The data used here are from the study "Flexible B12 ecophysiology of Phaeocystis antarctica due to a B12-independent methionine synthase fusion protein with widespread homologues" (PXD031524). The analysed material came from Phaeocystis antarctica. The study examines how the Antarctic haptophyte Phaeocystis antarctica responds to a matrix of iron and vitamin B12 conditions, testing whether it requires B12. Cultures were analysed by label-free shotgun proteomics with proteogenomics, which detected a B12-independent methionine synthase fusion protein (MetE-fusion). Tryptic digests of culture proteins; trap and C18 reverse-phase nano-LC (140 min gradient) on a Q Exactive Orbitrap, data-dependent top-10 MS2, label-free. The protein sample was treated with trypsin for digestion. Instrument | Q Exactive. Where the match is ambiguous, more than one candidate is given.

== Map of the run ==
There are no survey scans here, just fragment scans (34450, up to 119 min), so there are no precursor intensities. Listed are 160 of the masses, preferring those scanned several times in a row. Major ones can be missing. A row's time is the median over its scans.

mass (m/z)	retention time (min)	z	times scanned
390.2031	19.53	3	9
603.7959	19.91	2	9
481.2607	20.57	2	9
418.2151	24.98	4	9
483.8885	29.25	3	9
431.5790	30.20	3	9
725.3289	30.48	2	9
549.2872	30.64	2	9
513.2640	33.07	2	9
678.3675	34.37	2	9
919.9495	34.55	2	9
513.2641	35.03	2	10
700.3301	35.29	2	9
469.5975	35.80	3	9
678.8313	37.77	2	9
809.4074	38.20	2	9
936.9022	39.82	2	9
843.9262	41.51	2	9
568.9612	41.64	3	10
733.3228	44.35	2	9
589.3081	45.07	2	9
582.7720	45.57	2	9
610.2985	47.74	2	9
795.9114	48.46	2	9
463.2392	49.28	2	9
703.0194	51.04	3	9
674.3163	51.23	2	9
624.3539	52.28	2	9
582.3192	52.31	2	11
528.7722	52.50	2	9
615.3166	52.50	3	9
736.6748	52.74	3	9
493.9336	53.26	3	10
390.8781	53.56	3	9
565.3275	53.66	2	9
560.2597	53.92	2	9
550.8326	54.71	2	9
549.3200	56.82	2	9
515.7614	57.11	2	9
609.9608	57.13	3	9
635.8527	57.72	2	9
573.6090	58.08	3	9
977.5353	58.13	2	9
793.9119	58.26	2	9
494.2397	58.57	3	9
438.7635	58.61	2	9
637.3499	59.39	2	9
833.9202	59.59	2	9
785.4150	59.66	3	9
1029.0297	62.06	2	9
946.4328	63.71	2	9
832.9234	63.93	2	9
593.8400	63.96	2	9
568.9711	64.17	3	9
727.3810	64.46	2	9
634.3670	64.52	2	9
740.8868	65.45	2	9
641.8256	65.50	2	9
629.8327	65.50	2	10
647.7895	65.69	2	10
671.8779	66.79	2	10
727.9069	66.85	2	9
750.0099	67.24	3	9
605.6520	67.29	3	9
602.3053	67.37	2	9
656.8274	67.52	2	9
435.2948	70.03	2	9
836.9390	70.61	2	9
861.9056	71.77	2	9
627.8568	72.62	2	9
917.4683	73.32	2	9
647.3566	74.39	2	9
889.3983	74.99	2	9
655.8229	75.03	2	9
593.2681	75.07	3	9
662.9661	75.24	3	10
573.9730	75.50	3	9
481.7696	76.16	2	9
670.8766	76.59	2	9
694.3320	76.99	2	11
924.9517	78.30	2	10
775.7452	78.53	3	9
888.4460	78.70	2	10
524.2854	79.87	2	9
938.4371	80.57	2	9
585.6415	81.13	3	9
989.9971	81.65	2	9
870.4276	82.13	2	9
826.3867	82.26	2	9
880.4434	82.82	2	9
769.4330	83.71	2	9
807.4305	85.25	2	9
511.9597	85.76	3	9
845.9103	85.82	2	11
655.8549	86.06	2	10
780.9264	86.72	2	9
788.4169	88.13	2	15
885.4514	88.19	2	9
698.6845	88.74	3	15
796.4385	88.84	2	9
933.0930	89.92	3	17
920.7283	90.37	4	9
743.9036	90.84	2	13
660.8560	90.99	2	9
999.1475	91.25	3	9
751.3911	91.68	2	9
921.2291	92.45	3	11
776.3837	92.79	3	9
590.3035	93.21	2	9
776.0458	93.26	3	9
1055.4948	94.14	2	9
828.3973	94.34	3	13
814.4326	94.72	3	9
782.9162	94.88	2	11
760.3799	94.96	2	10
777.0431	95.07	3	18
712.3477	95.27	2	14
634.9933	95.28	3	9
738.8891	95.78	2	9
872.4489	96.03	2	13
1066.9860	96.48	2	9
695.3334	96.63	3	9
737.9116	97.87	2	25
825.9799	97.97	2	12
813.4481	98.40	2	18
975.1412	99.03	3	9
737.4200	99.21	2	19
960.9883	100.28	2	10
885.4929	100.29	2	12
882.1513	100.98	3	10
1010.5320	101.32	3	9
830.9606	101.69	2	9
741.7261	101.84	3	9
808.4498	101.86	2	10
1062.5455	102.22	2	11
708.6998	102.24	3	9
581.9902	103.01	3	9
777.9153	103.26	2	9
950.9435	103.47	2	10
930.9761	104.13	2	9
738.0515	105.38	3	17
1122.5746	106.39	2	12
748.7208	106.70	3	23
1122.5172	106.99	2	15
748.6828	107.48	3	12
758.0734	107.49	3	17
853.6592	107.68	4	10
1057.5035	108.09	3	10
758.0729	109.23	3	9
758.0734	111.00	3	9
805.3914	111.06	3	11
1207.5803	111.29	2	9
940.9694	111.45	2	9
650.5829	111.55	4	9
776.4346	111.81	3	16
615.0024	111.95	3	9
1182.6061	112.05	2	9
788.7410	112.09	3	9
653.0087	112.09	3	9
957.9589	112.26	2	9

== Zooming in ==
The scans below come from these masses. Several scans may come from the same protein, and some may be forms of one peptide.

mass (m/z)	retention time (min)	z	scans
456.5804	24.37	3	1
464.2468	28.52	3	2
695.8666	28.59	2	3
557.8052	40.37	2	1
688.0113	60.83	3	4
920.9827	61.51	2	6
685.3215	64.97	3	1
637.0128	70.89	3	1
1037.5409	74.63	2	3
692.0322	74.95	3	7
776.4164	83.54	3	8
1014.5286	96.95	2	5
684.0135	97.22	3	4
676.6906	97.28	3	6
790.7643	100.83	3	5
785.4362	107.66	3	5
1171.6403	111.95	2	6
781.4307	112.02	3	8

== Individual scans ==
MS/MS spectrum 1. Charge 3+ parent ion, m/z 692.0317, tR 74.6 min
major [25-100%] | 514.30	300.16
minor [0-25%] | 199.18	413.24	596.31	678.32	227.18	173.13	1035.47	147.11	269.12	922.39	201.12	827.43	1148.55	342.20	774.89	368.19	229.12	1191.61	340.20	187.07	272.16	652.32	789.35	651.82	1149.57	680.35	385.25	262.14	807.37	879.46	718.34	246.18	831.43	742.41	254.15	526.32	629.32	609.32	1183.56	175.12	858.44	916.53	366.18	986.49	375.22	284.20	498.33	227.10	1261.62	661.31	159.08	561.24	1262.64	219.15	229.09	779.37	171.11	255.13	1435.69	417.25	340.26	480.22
Candidate: ADILLLDEPTNHLDPGNVK
Confidence in the match: 99%
Labelled peaks: y1 = 147.11 | a2 = 159.08 | b2 = 187.07 | internal IL-CO = 199.18 | internal DI-CO = 201.12 | internal EP = 227.10 | internal IL = 227.18 | internal DI = 229.12 | y2 = 246.18 | internal PGN = 269.12 | a3 = 272.16 | b3 = 300.16 | internal ILL = 340.26 | internal DIL = 342.20 | internal HLD = 366.18 | internal PGNV = 368.19 | a4 = 385.25 | b4 = 413.24 | y4 = 417.25 | internal NHLD = 480.22 | a5 = 498.33 | y5 = 514.30 | b5 = 526.32 | y11²⁺ = 596.31 | y6 = 629.32 | y12-H2O²⁺ = 651.82 | y12-NH3²⁺ = 652.32 | internal PTNHLD = 678.32 | y13²⁺ = 718.34 | y7 = 742.41 | y14²⁺ = 774.89 | y15²⁺ = 831.43 | y8 = 879.46 | y11 = 1191.61 | y13 = 1435.69

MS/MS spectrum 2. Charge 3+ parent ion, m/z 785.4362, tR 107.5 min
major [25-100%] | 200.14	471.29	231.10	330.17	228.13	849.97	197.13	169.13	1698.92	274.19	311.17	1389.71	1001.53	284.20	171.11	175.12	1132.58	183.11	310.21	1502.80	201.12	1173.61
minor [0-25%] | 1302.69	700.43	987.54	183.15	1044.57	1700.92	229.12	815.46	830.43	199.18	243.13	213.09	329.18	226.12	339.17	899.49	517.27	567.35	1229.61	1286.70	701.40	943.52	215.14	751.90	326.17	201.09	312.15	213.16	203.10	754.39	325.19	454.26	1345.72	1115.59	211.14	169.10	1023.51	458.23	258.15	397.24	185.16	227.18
Candidate: NLTEVVPVLSGLMWDTKPQVK
Confidence in the match: 90%
Labelled peaks: internal VP-CO = 169.13 | internal GL = 171.11 | internal LS-H2O = 183.11 | internal VL-CO = 185.16 | internal VP = 197.13 | a2 = 200.14 | internal LS = 201.12 | internal TE-CO = 203.10 | internal TE-H2O = 213.09 | internal VL = 213.16 | internal LT = 215.14 | internal PQ = 226.12 | b2 = 228.13 | internal EV = 229.12 | internal TE = 231.10 | internal LSG = 258.15 | internal PVL = 310.21 | b3-H2O = 311.17 | b3-NH3 = 312.15 | internal PQV = 325.19 | b3 = 329.18 | internal TEV = 330.17 | internal PVLS = 397.24 | y4-NH3 = 454.26 | b4 = 458.23 | y4 = 471.29 | internal PVLSGL = 567.35 | y6 = 700.43 | y13²⁺ = 751.90 | y7 = 815.46 | y15²⁺ = 849.97 | y16²⁺ = 899.49 | y8 = 1001.53 | y9 = 1132.58 | y11 = 1302.69 | y12 = 1389.71 | y13 = 1502.80 | y15 = 1698.92

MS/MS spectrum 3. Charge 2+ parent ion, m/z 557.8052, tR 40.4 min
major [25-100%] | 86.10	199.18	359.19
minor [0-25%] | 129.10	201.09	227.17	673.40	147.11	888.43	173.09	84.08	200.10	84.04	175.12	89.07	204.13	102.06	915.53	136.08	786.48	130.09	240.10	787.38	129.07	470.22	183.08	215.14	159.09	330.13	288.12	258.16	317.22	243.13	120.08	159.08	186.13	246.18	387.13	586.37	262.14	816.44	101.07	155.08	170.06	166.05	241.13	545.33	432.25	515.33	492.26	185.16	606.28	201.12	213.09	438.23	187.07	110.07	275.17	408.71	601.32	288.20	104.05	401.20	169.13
Candidate: LLTGELEPDK
Confidence in the match: 99%
Labelled peaks: imm(E-H2O) = 84.04 | imm(K-NH3) = 84.08 | imm(L/I) = 86.10 | imm(E) = 102.06 | y1-H2O = 129.10 | y1-NH3 = 130.09 | y1 = 147.11 | internal TG = 159.08 | internal GE = 187.07 | a2 = 199.18 | internal PD = 213.09 | internal LT = 215.14 | b2 = 227.17 | internal EL = 243.13 | y2 = 262.14 | internal TGE = 288.12 | y3 = 359.19 | internal LTGE = 401.20 | y4-H2O = 470.22 | y9-H2O²⁺ = 492.26 | y5 = 601.32 | y7 = 787.38 | y8 = 888.43

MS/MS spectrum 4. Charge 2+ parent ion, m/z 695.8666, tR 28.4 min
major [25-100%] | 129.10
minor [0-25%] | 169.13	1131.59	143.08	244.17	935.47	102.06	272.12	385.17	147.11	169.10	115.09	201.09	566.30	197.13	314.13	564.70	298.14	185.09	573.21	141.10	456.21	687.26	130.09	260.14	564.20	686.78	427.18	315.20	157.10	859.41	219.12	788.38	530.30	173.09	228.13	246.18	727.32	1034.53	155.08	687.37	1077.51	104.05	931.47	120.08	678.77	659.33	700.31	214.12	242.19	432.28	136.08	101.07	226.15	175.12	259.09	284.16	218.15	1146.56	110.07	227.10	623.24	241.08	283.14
Candidate: MKPVSTEADLTAK
Confidence in the match: 99%
Labelled peaks: imm(E) = 102.06 | imm(M) = 104.05 | y1-H2O = 129.10 | y1-NH3 = 130.09 | y1 = 147.11 | y2 = 218.15 | b2 = 260.14 | y4 = 432.28 | y11²⁺ = 566.30 | y9 = 935.47 | y10 = 1034.53 | y11 = 1131.59

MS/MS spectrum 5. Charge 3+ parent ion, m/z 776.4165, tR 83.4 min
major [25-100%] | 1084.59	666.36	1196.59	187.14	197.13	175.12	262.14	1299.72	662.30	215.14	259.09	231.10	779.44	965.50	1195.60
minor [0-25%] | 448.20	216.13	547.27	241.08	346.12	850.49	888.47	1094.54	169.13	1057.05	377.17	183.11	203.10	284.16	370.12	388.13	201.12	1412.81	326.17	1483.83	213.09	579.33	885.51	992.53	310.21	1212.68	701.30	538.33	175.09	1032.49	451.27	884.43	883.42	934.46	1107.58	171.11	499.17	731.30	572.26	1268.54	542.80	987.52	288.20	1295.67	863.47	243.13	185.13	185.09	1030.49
Candidate: LTEEEELALSKPVLIDVADDK
Confidence in the match: 99%
Labelled peaks: internal VA = 171.11 | internal LS-H2O = 183.11 | internal LA = 185.13 | a2 = 187.14 | b2-H2O = 197.13 | internal LS = 201.12 | internal TE-CO = 203.10 | internal TE-H2O = 213.09 | b2 = 215.14 | internal SK = 216.13 | internal TE = 231.10 | internal EE-H2O = 241.08 | internal EL = 243.13 | internal EE = 259.09 | y2 = 262.14 | internal PVL = 310.21 | b3-H2O = 326.17 | internal EEE-H2O = 370.12 | y3 = 377.17 | internal EEE = 388.13 | y4 = 448.20 | internal PVLID = 538.33 | y10²⁺ = 542.80 | y5 = 547.27 | y6 = 662.30 | b6 = 731.30 | y8 = 888.47 | y18²⁺ = 992.53 | y19²⁺ = 1057.05 | y10 = 1084.59 | y20²⁺ = 1107.58 | y11 = 1212.68 | y12 = 1299.72 | y13 = 1412.81 | y14 = 1483.83

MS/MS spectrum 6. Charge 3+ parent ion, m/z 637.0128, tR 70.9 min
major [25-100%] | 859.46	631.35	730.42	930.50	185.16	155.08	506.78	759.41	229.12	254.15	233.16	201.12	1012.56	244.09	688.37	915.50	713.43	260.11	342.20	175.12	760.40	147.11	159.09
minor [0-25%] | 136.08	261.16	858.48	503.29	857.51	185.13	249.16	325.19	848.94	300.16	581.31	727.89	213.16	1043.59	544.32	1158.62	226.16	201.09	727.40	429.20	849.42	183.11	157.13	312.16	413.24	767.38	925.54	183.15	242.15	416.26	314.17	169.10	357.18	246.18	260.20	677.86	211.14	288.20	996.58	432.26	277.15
Candidate: VLDQVC[+57.0215]THVLQIDQLK
Confidence in the match: 90%
Labelled peaks: y1 = 147.11 | a2 = 185.16 | b2 = 213.16 | y2 = 260.20 | y4 = 503.29 | y11²⁺ = 677.86 | y12²⁺ = 727.40 | y14²⁺ = 848.94 | y7 = 857.51
Probably co-isolated: LDLAEVSQQLR (2+), giving y1 = 175.12 | b2 = 229.12 | y2 = 288.20 | b3 = 342.20 | b4 = 413.24 | y3 = 416.26 | y4 = 544.32 | y5 = 631.35 | y6 = 730.42 | y7 = 859.46 | y8 = 930.50 | y9 = 1043.59

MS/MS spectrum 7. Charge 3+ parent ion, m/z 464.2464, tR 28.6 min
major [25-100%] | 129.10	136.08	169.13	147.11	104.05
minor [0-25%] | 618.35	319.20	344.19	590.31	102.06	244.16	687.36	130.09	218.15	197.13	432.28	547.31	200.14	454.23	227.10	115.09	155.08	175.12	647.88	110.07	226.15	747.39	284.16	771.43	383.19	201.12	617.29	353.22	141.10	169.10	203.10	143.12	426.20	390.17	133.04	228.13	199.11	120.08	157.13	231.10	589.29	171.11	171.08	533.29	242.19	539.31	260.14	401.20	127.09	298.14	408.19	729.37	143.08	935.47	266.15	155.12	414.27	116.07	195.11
The same neutral mass as scan 4, in a different charge state and at about the same time. Recurring here: scan 4's b2, y1, y2, y4 and y9.
Candidate: MKPVSTEADLTAK
Confidence in the match: 99%
Labelled peaks: imm(E) = 102.06 | imm(M) = 104.05 | y1-H2O = 129.10 | y1-NH3 = 130.09 | y1 = 147.11 | y2-H2O = 200.14 | y2-NH3 = 201.12 | y2 = 218.15 | b2 = 260.14 | internal PVS-H2O = 266.15 | internal PVS = 284.16 | y3 = 319.20 | internal ADLT = 401.20 | y4-H2O = 414.27 | y4 = 432.28 | y5 = 547.31 | y6 = 618.35 | y7-H2O = 729.37 | y7 = 747.39 | y9 = 935.47

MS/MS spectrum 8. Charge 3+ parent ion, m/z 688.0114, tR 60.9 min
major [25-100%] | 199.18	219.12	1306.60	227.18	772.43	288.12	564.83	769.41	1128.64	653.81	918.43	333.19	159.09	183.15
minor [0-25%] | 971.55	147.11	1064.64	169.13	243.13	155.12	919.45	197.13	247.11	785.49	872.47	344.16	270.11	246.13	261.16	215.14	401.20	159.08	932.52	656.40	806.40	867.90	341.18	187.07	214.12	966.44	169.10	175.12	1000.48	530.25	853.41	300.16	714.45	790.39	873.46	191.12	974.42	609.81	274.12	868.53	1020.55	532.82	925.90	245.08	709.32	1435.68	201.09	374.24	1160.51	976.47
Compared with scan 3, the neutral mass is about 947.42 Da heavier. Recurring here: that scan's b2 and y1. Shifted by that mass: scan 3's y3 to 1306.60 (y11 here).
Candidate: LLTGELEPDKC[+57.0215]STGEVWK
Confidence in the match: 90%
Labelled peaks: y1 = 147.11 | imm(W) = 159.09 | a2 = 199.18 | b2 = 227.18 | internal TGE-H2O = 270.11 | internal TGE = 288.12 | internal GEL = 300.16 | y2 = 333.19 | internal PDK = 341.18 | internal LTGE = 401.20 | y11²⁺ = 653.81 | y12-H2O²⁺ = 709.32 | y7 = 806.40 | y15²⁺ = 867.90 | y16²⁺ = 918.43 | y8 = 966.44 | y11 = 1306.60

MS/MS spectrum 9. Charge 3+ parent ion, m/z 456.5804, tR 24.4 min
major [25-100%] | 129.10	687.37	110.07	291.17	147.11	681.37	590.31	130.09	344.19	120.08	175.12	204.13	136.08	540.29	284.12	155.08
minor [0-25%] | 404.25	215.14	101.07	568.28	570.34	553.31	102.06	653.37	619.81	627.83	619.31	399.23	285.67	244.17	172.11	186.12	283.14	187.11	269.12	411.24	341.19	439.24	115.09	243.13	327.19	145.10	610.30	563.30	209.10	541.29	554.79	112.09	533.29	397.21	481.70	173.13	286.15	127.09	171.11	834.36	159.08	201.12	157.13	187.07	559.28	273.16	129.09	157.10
Candidate: IERPGQPGELSGK
Confidence in the match: 99%
Labelled peaks: imm(Q) = 101.07 | imm(E) = 102.06 | imm(R-NH3) = 112.09 | internal PG-CO = 127.09 | y1-H2O = 129.10 | y1-NH3 = 130.09 | y1 = 147.11 | internal PG = 155.08 | internal GE-CO = 159.08 | internal LS-CO = 173.13 | y2-H2O = 186.12 | internal GE = 187.07 | y2-NH3 = 187.11 | internal LS = 201.12 | y2 = 204.13 | a2 = 215.14 | b2 = 243.13 | y3-H2O = 273.16 | internal PGQ = 283.14 | internal PGE = 284.12 | internal ER = 286.15 | y3 = 291.17 | b6²⁺ = 341.19 | y7²⁺ = 344.19 | internal PGEL = 397.21 | b3 = 399.23 | y4 = 404.25 | internal RPGQ = 439.24 | y5 = 533.29 | b5 = 553.31 | y11-NH3²⁺ = 554.79 | y11²⁺ = 563.30 | y6 = 590.31 | y12-NH3²⁺ = 619.31 | y12-NH3²⁺+i = 619.81 | y12²⁺ = 627.83 | a6 = 653.37 | b6 = 681.37 | y7 = 687.37

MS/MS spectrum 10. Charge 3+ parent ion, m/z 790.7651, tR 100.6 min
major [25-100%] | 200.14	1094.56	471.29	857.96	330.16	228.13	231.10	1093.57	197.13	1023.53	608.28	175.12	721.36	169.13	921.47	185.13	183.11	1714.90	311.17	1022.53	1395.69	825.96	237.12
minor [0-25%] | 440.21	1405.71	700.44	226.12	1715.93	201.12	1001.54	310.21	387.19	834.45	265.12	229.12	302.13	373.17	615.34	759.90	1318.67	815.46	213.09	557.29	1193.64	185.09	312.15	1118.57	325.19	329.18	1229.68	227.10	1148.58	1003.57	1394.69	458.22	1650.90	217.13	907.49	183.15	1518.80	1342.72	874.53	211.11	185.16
Relative to scan 2, this peptide measures about 15.99 Da heavier. Recurring here: scan 2's b2, b3, b4, y4, y6, y7 and y8. Shifted by that mass, divided by the ion's charge: scan 2's y9 to 1148.58, y11 to 1318.67, y12 to 1405.71, y13 to 1518.80, y13²⁺ to 759.90.
Candidate: NLTEVVPVLSGLM[+15.9949]WDTKPQVK
Confidence in the match: 99%
Labelled peaks: a2 = 200.14 | b2-NH3 = 211.11 | b2 = 228.13 | internal PVL = 310.21 | b3-H2O = 311.17 | b3-NH3 = 312.15 | internal PQV = 325.19 | b3 = 329.18 | internal TEV = 330.16 | b4-H2O = 440.21 | b4 = 458.22 | y4 = 471.29 | b5 = 557.29 | y6 = 700.44 | y13²⁺ = 759.90 | y7 = 815.46 | y15-CH4SO²⁺ = 825.96 | y15²⁺ = 857.96 | y16²⁺ = 907.49 | y8 = 1001.54 | y9 = 1148.58 | y11 = 1318.67 | y12 = 1405.71 | y13 = 1518.80 | y15 = 1714.90

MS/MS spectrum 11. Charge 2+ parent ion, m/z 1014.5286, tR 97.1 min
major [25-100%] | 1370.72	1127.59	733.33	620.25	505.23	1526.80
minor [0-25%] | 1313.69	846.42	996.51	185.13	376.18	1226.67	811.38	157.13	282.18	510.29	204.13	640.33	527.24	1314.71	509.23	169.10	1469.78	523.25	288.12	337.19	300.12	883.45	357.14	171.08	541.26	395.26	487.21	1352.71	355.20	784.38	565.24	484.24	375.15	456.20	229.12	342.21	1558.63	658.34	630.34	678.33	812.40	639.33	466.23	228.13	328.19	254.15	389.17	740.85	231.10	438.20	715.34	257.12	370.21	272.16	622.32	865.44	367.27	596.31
Candidate: ALSTEGVGSVLPAILDEGDGK
Confidence in the match: 99%
Labelled peaks: a2 = 157.13 | internal PA = 169.10 | b2 = 185.13 | y2 = 204.13 | internal LD = 229.12 | internal TE = 231.10 | b3-H2O = 254.15 | b3 = 272.16 | internal LPA = 282.18 | internal TEG = 288.12 | b4-H2O = 355.20 | internal STEG = 375.15 | y4 = 376.18 | internal LPAI = 395.26 | b5-H2O = 484.24 | y5-H2O = 487.21 | y5 = 505.23 | internal PAILD = 510.29 | b6-H2O = 541.26 | y6 = 620.25 | a7 = 630.34 | internal PAILDE = 639.33 | b7-H2O = 640.33 | b7 = 658.34 | y7 = 733.33 | b9-H2O = 784.38 | y8 = 846.42 | b10-H2O = 883.45 | y11 = 1127.59 | y12 = 1226.67 | y13 = 1313.69 | y14-H2O = 1352.71 | y14 = 1370.72 | y15 = 1469.78 | y16 = 1526.80

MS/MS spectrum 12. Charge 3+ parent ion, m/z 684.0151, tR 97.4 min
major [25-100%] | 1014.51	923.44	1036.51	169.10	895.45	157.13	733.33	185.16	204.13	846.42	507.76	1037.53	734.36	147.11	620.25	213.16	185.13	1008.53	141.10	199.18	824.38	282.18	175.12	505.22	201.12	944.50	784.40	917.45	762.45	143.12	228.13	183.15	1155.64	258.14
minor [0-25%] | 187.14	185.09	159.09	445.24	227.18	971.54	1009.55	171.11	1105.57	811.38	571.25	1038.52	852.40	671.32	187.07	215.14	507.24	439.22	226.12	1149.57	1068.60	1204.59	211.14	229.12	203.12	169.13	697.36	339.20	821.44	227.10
Against scan 11, the neutral mass is about 21.98 Da heavier. The peaks in common include scan 11's b2, y2, y5, y6, y7 and y8.
Candidate: ALSTEGVGSVLPAILDEGDGK plus a sodium ion in place of a proton (+21.982 Da), site not determined
Confidence in the match: 90%
Labelled peaks: y1 = 147.11 | a2 = 157.13 | b2 = 185.13 | y2 = 204.13 | internal LPA = 282.18 | y5 = 505.22 | y10²⁺ = 507.76 | y6 = 620.25 | y7 = 733.33 | b9 = 824.38 | y8 = 846.42 | a10 = 895.45 | y9 = 917.45 | b10 = 923.44 | y10 = 1014.51

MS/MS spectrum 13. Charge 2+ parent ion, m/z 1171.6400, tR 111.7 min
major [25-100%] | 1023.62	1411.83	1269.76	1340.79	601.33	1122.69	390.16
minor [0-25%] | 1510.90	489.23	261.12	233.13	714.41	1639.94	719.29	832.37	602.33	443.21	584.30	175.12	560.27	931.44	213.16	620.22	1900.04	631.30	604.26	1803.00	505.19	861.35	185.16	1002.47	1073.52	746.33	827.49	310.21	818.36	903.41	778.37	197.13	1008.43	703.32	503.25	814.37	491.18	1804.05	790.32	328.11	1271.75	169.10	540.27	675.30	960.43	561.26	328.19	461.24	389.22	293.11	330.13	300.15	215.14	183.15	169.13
Candidate: LVDDPYEVAAFVPVLLPSLER
Confidence in the match: 99%
Labelled peaks: internal VP-CO = 169.13 | y1 = 175.12 | a2 = 185.16 | internal VP = 197.13 | b2 = 213.16 | internal PY-CO = 233.13 | internal PY = 261.12 | internal YE = 293.11 | internal EVA = 300.15 | internal PVL = 310.21 | internal DDP = 328.11 | b3 = 328.19 | internal VDD = 330.13 | internal VAAF = 389.22 | internal PYE = 390.16 | b4 = 443.21 | internal PYEV = 489.23 | internal DDPY = 491.18 | internal DPYE = 505.19 | b5 = 540.27 | internal PYEVA = 560.27 | y5-NH3 = 584.30 | y5 = 601.33 | internal PYEVAA = 631.30 | b6 = 703.32 | y6 = 714.41 | b7-H2O = 814.37 | y7 = 827.49 | b7 = 832.37 | b8 = 931.44 | b9 = 1002.47 | y9 = 1023.62 | b10 = 1073.52 | y10 = 1122.69 | y11 = 1269.76 | y12 = 1340.79 | y13 = 1411.83 | y14 = 1510.90 | y15 = 1639.94 | y16 = 1803.00 | y17 = 1900.04

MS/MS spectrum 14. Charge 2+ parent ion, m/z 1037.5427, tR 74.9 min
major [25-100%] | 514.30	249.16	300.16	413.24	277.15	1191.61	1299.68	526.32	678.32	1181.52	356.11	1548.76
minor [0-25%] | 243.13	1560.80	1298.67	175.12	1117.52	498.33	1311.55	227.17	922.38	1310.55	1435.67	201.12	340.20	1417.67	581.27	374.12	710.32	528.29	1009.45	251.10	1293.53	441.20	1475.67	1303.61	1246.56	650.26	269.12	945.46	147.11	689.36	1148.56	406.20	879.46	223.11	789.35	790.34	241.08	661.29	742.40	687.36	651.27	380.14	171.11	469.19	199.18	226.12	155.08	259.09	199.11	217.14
Same neutral mass as scan 1, in a different charge state and at about the same time. Shared peaks include scan 1's b4, b5, y1, y5, y7, y8, y11 and y13.
Candidate: ADILLLDEPTNHLDPGNVK
Confidence in the match: 99%
Labelled peaks: y1 = 147.11 | internal PGN = 269.12 | b3 = 300.16 | b4 = 413.24 | a5 = 498.33 | y5 = 514.30 | b5 = 526.32 | internal PTNHLD = 678.32 | y7 = 742.40 | y8 = 879.46 | y11 = 1191.61 | y12-NH3 = 1303.61 | y13-H2O = 1417.67 | y13 = 1435.67 | y14 = 1548.76 | b14 = 1560.80

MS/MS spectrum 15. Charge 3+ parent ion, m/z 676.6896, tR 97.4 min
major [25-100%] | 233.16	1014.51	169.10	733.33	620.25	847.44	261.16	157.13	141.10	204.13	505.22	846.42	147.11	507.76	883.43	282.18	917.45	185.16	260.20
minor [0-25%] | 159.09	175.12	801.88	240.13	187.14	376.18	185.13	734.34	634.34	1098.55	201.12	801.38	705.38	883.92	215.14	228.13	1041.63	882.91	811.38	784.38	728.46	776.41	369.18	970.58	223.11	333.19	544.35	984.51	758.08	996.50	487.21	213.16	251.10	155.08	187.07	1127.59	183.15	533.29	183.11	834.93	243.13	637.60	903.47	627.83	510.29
The same neutral mass as scan 11, in a different charge state and at about the same time. The peaks in common include scan 11's b2, y2, y4, y5, y6, y7, y8 and y11.
Candidate: ALSTEGVGSVLPAILDEGDGK
Confidence in the match: 99%
Labelled peaks: y1 = 147.11 | a2 = 157.13 | b2 = 185.13 | y2 = 204.13 | internal LPA = 282.18 | y4 = 376.18 | y5-H2O = 487.21 | y5 = 505.22 | y10²⁺ = 507.76 | internal PAILD = 510.29 | y6 = 620.25 | y7 = 733.33 | b9-H2O = 784.38 | y8 = 846.42 | y9 = 917.45 | y10-H2O = 996.50 | y10 = 1014.51 | y11 = 1127.59
Probably co-isolated: FLYSMEGVNHAAATSGEIK (3+), giving y2 = 260.20 | b2 = 261.16 | y5 = 533.29 | y6 = 634.34 | y7 = 705.38 | y8 = 776.41 | y10 = 984.51 | y11 = 1098.55

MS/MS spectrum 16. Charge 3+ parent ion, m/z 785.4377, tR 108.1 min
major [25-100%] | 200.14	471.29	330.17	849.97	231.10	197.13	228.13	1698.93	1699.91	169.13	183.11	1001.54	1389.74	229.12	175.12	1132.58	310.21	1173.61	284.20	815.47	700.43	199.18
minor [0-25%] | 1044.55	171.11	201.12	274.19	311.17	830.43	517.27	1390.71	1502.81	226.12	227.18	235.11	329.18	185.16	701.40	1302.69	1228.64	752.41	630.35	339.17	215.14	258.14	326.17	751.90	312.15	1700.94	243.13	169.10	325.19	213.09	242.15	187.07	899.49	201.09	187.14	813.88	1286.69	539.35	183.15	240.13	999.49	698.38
The same precursor as scan 2. Recurring here: that scan's y8, y9, y11, y13, y13²⁺, y15, y15²⁺ and y16²⁺.
Candidate: NLTEVVPVLSGLMWDTKPQVK
Confidence in the match: 90%
Labelled peaks: a2 = 200.14 | b2 = 228.13 | internal LSG-H2O = 240.13 | internal LSG = 258.14 | internal PVL = 310.21 | b3-H2O = 311.17 | b3-NH3 = 312.15 | internal PQV = 325.19 | b3 = 329.18 | internal TEV = 330.17 | y4 = 471.29 | y6 = 700.43 | y13²⁺ = 751.90 | y13²⁺+i = 752.41 | y7 = 815.47 | y15²⁺ = 849.97 | y16²⁺ = 899.49 | y8 = 1001.54 | y9 = 1132.58 | y10-NH3 = 1228.64 | y11 = 1302.69 | y13 = 1502.81 | y15 = 1698.93

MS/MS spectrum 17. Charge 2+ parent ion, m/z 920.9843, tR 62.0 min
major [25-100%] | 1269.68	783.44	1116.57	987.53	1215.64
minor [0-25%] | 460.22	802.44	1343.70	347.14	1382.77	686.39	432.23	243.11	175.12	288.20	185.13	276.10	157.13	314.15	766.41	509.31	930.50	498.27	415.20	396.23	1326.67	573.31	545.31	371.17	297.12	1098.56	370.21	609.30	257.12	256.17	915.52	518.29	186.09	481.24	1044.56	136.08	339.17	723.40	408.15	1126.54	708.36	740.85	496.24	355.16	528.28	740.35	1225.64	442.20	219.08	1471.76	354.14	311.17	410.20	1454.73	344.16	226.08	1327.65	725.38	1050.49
Candidate: AIANQQVEGFPPATELR
Confidence in the match: 99%
Labelled peaks: a2 = 157.13 | y1 = 175.12 | b2 = 185.13 | internal AN = 186.09 | internal NQ = 243.11 | b3 = 256.17 | internal QQ = 257.12 | y2 = 288.20 | internal ANQ = 314.15 | b4 = 370.21 | internal NQQ = 371.17 | internal ANQQ = 442.20 | b5-NH3 = 481.24 | internal PPATE = 496.24 | b5 = 498.27 | y4 = 518.29 | b6-NH3 = 609.30 | y6 = 686.39 | b7-NH3 = 708.36 | y7-NH3 = 766.41 | y7 = 783.44 | y8 = 930.50 | y9 = 987.53 | y10-H2O = 1098.56 | y10 = 1116.57 | y11 = 1215.64 | y12-NH3 = 1326.67 | y12 = 1343.70 | y13-NH3 = 1454.73 | y13 = 1471.76

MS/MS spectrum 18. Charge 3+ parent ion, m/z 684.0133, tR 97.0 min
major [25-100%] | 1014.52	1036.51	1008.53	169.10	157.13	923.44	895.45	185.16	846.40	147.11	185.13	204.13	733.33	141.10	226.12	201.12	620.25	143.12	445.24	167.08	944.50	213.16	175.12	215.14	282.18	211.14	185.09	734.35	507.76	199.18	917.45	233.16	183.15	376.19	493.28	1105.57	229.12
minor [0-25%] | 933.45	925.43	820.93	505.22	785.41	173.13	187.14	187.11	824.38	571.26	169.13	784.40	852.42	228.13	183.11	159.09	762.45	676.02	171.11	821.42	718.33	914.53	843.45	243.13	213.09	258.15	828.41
The same precursor as scan 12 and at about the same time. The peaks in common include that scan's y1, y2, y5, y6, y7, y9, y10 and y10²⁺.
Candidate: ALSTEGVGSVLPAILDEGDGK with a sodium ion in place of a proton (+21.982 Da) (unlocalised)
Confidence in the match: 90%
Labelled peaks: y1 = 147.11 | a2 = 157.13 | b2 = 185.13 | y2-NH3 = 187.11 | y2 = 204.13 | internal LPA = 282.18 | y4 = 376.19 | y5 = 505.22 | y10²⁺ = 507.76 | y6 = 620.25 | y7 = 733.33 | b9 = 824.38 | y8-H2O = 828.41 | a10 = 895.45 | y9 = 917.45 | b10 = 923.44 | y19²⁺ = 933.45 | y10 = 1014.52

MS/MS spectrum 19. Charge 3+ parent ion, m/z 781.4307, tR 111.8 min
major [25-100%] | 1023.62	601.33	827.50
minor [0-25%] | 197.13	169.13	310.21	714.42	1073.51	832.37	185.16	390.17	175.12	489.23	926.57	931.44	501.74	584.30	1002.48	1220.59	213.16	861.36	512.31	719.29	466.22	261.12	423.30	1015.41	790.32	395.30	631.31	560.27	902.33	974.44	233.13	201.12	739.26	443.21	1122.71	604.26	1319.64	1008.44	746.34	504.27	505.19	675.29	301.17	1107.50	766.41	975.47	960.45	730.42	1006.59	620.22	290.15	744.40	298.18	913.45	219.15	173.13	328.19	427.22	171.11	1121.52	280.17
The same neutral mass as scan 13, at another charge and at about the same time. Shared peaks include scan 13's b8, b9, b10, y1, y5, y6, y7 and y9.
Candidate: LVDDPYEVAAFVPVLLPSLER
Confidence in the match: 99%
Labelled peaks: internal VP-CO = 169.13 | internal VA = 171.11 | internal SL-CO = 173.13 | y1 = 175.12 | a2 = 185.16 | internal VP = 197.13 | internal SL = 201.12 | b2 = 213.16 | internal PY-CO = 233.13 | internal PY = 261.12 | internal LPS-H2O = 280.17 | internal AAF = 290.15 | internal LPS = 298.18 | y5²⁺ = 301.17 | internal PVL = 310.21 | b3 = 328.19 | internal PYE = 390.17 | internal PVLL = 423.30 | internal PSLE = 427.22 | b4 = 443.21 | internal PYEV = 489.23 | y4 = 504.27 | internal DPYE = 505.19 | y9²⁺ = 512.31 | internal PYEVA = 560.27 | y5-NH3 = 584.30 | y5 = 601.33 | internal PYEVAA = 631.31 | y6 = 714.42 | y7 = 827.50 | b7 = 832.37 | y8 = 926.57 | b8 = 931.44 | b9 = 1002.48 | y9-NH3 = 1006.59 | y9 = 1023.62 | b10 = 1073.51 | b11 = 1220.59 | b12 = 1319.64

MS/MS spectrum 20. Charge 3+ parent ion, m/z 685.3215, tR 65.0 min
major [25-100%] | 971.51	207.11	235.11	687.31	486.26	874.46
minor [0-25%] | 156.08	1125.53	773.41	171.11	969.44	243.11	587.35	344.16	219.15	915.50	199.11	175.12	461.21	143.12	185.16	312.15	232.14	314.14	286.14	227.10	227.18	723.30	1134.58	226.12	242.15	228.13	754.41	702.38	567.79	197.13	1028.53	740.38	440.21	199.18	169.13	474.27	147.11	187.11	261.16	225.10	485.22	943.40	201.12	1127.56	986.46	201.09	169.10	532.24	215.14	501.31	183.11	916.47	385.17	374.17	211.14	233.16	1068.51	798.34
Candidate: FVENHLNDVGLEPEFASH
Confidence in the match: 90%
Labelled peaks: y1 = 156.08 | a2 = 219.15 | y2-H2O = 225.10 | y2 = 243.11 | y3 = 314.14 | y6²⁺ = 344.16 | internal PEF = 374.17 | y4 = 461.21 | b8²⁺ = 485.22 | internal PEFAS = 532.24 | y6 = 687.31 | b6 = 740.38 | y7-H2O = 798.34 | b8 = 969.44 | y9 = 986.46 | b9 = 1068.51 | b10 = 1125.53

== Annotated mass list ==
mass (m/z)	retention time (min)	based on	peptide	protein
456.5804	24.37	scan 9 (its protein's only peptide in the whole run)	IERPGQPGELSGK	peptidylprolyl isomerase (A0A7S0EQ13) (rests on one peptide)
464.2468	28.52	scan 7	MKPVSTEADLTAK	ABC transporter domain-containing protein (A0A7S0E382)
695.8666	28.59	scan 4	MKPVSTEADLTAK	ABC transporter domain-containing protein (A0A7S0E382)
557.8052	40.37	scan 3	LLTGELEPDK	ABC transporter domain-containing protein (A0A7S0E382)
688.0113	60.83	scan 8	LLTGELEPDKC[+57.0215]STGEVWK	ABC transporter domain-containing protein (A0A7S0E382)
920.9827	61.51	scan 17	AIANQQVEGFPPATELR	ABC transporter domain-containing protein (A0A7S0E382)
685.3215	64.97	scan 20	FVENHLNDVGLEPEFASH	ABC transporter domain-containing protein (A0A7S0E382)
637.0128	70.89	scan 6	VLDQVC[+57.0215]THVLQIDQLK	ABC transporter domain-containing protein (A0A7S0E382)
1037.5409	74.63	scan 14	ADILLLDEPTNHLDPGNVK	ABC transporter domain-containing protein (A0A7S0E382)
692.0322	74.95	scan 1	ADILLLDEPTNHLDPGNVK	ABC transporter domain-containing protein (A0A7S0E382)
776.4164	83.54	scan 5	LTEEEELALSKPVLIDVADDK	ABC transporter domain-containing protein (A0A7S0E382)
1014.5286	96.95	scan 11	ALSTEGVGSVLPAILDEGDGK	ABC transporter domain-containing protein (A0A7S0E382)
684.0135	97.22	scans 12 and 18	ALSTEGVGSVLPAILDEGDGK + a sodium ion in place of a proton (+21.982 Da) (site open)	ABC transporter domain-containing protein (A0A7S0E382)
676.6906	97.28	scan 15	ALSTEGVGSVLPAILDEGDGK	ABC transporter domain-containing protein (A0A7S0E382)
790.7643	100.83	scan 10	NLTEVVPVLSGLM[+15.9949]WDTKPQVK	ABC transporter domain-containing protein (A0A7S0E382)
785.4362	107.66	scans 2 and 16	NLTEVVPVLSGLMWDTKPQVK	ABC transporter domain-containing protein (A0A7S0E382)
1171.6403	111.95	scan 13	LVDDPYEVAAFVPVLLPSLER	ABC transporter domain-containing protein (A0A7S0E382)
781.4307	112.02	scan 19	LVDDPYEVAAFVPVLLPSLER	ABC transporter domain-containing protein (A0A7S0E382)

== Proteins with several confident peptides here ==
- Scans 1, 2, 3, 4, 5, 6, 7, 8, 10, 11, 12, 13, 14, 15, 16, 17, 18, 19 and 20: 11 peptides of ABC transporter domain-containing protein (PANT1444_LOCUS2853, A0A7S0E382). These scans cover residues 110-122, 127-147, 172-192, 281-301, 473-489, 572-590, 613-628, 725-742, 791-811 and 887-904 of its 1064 residues.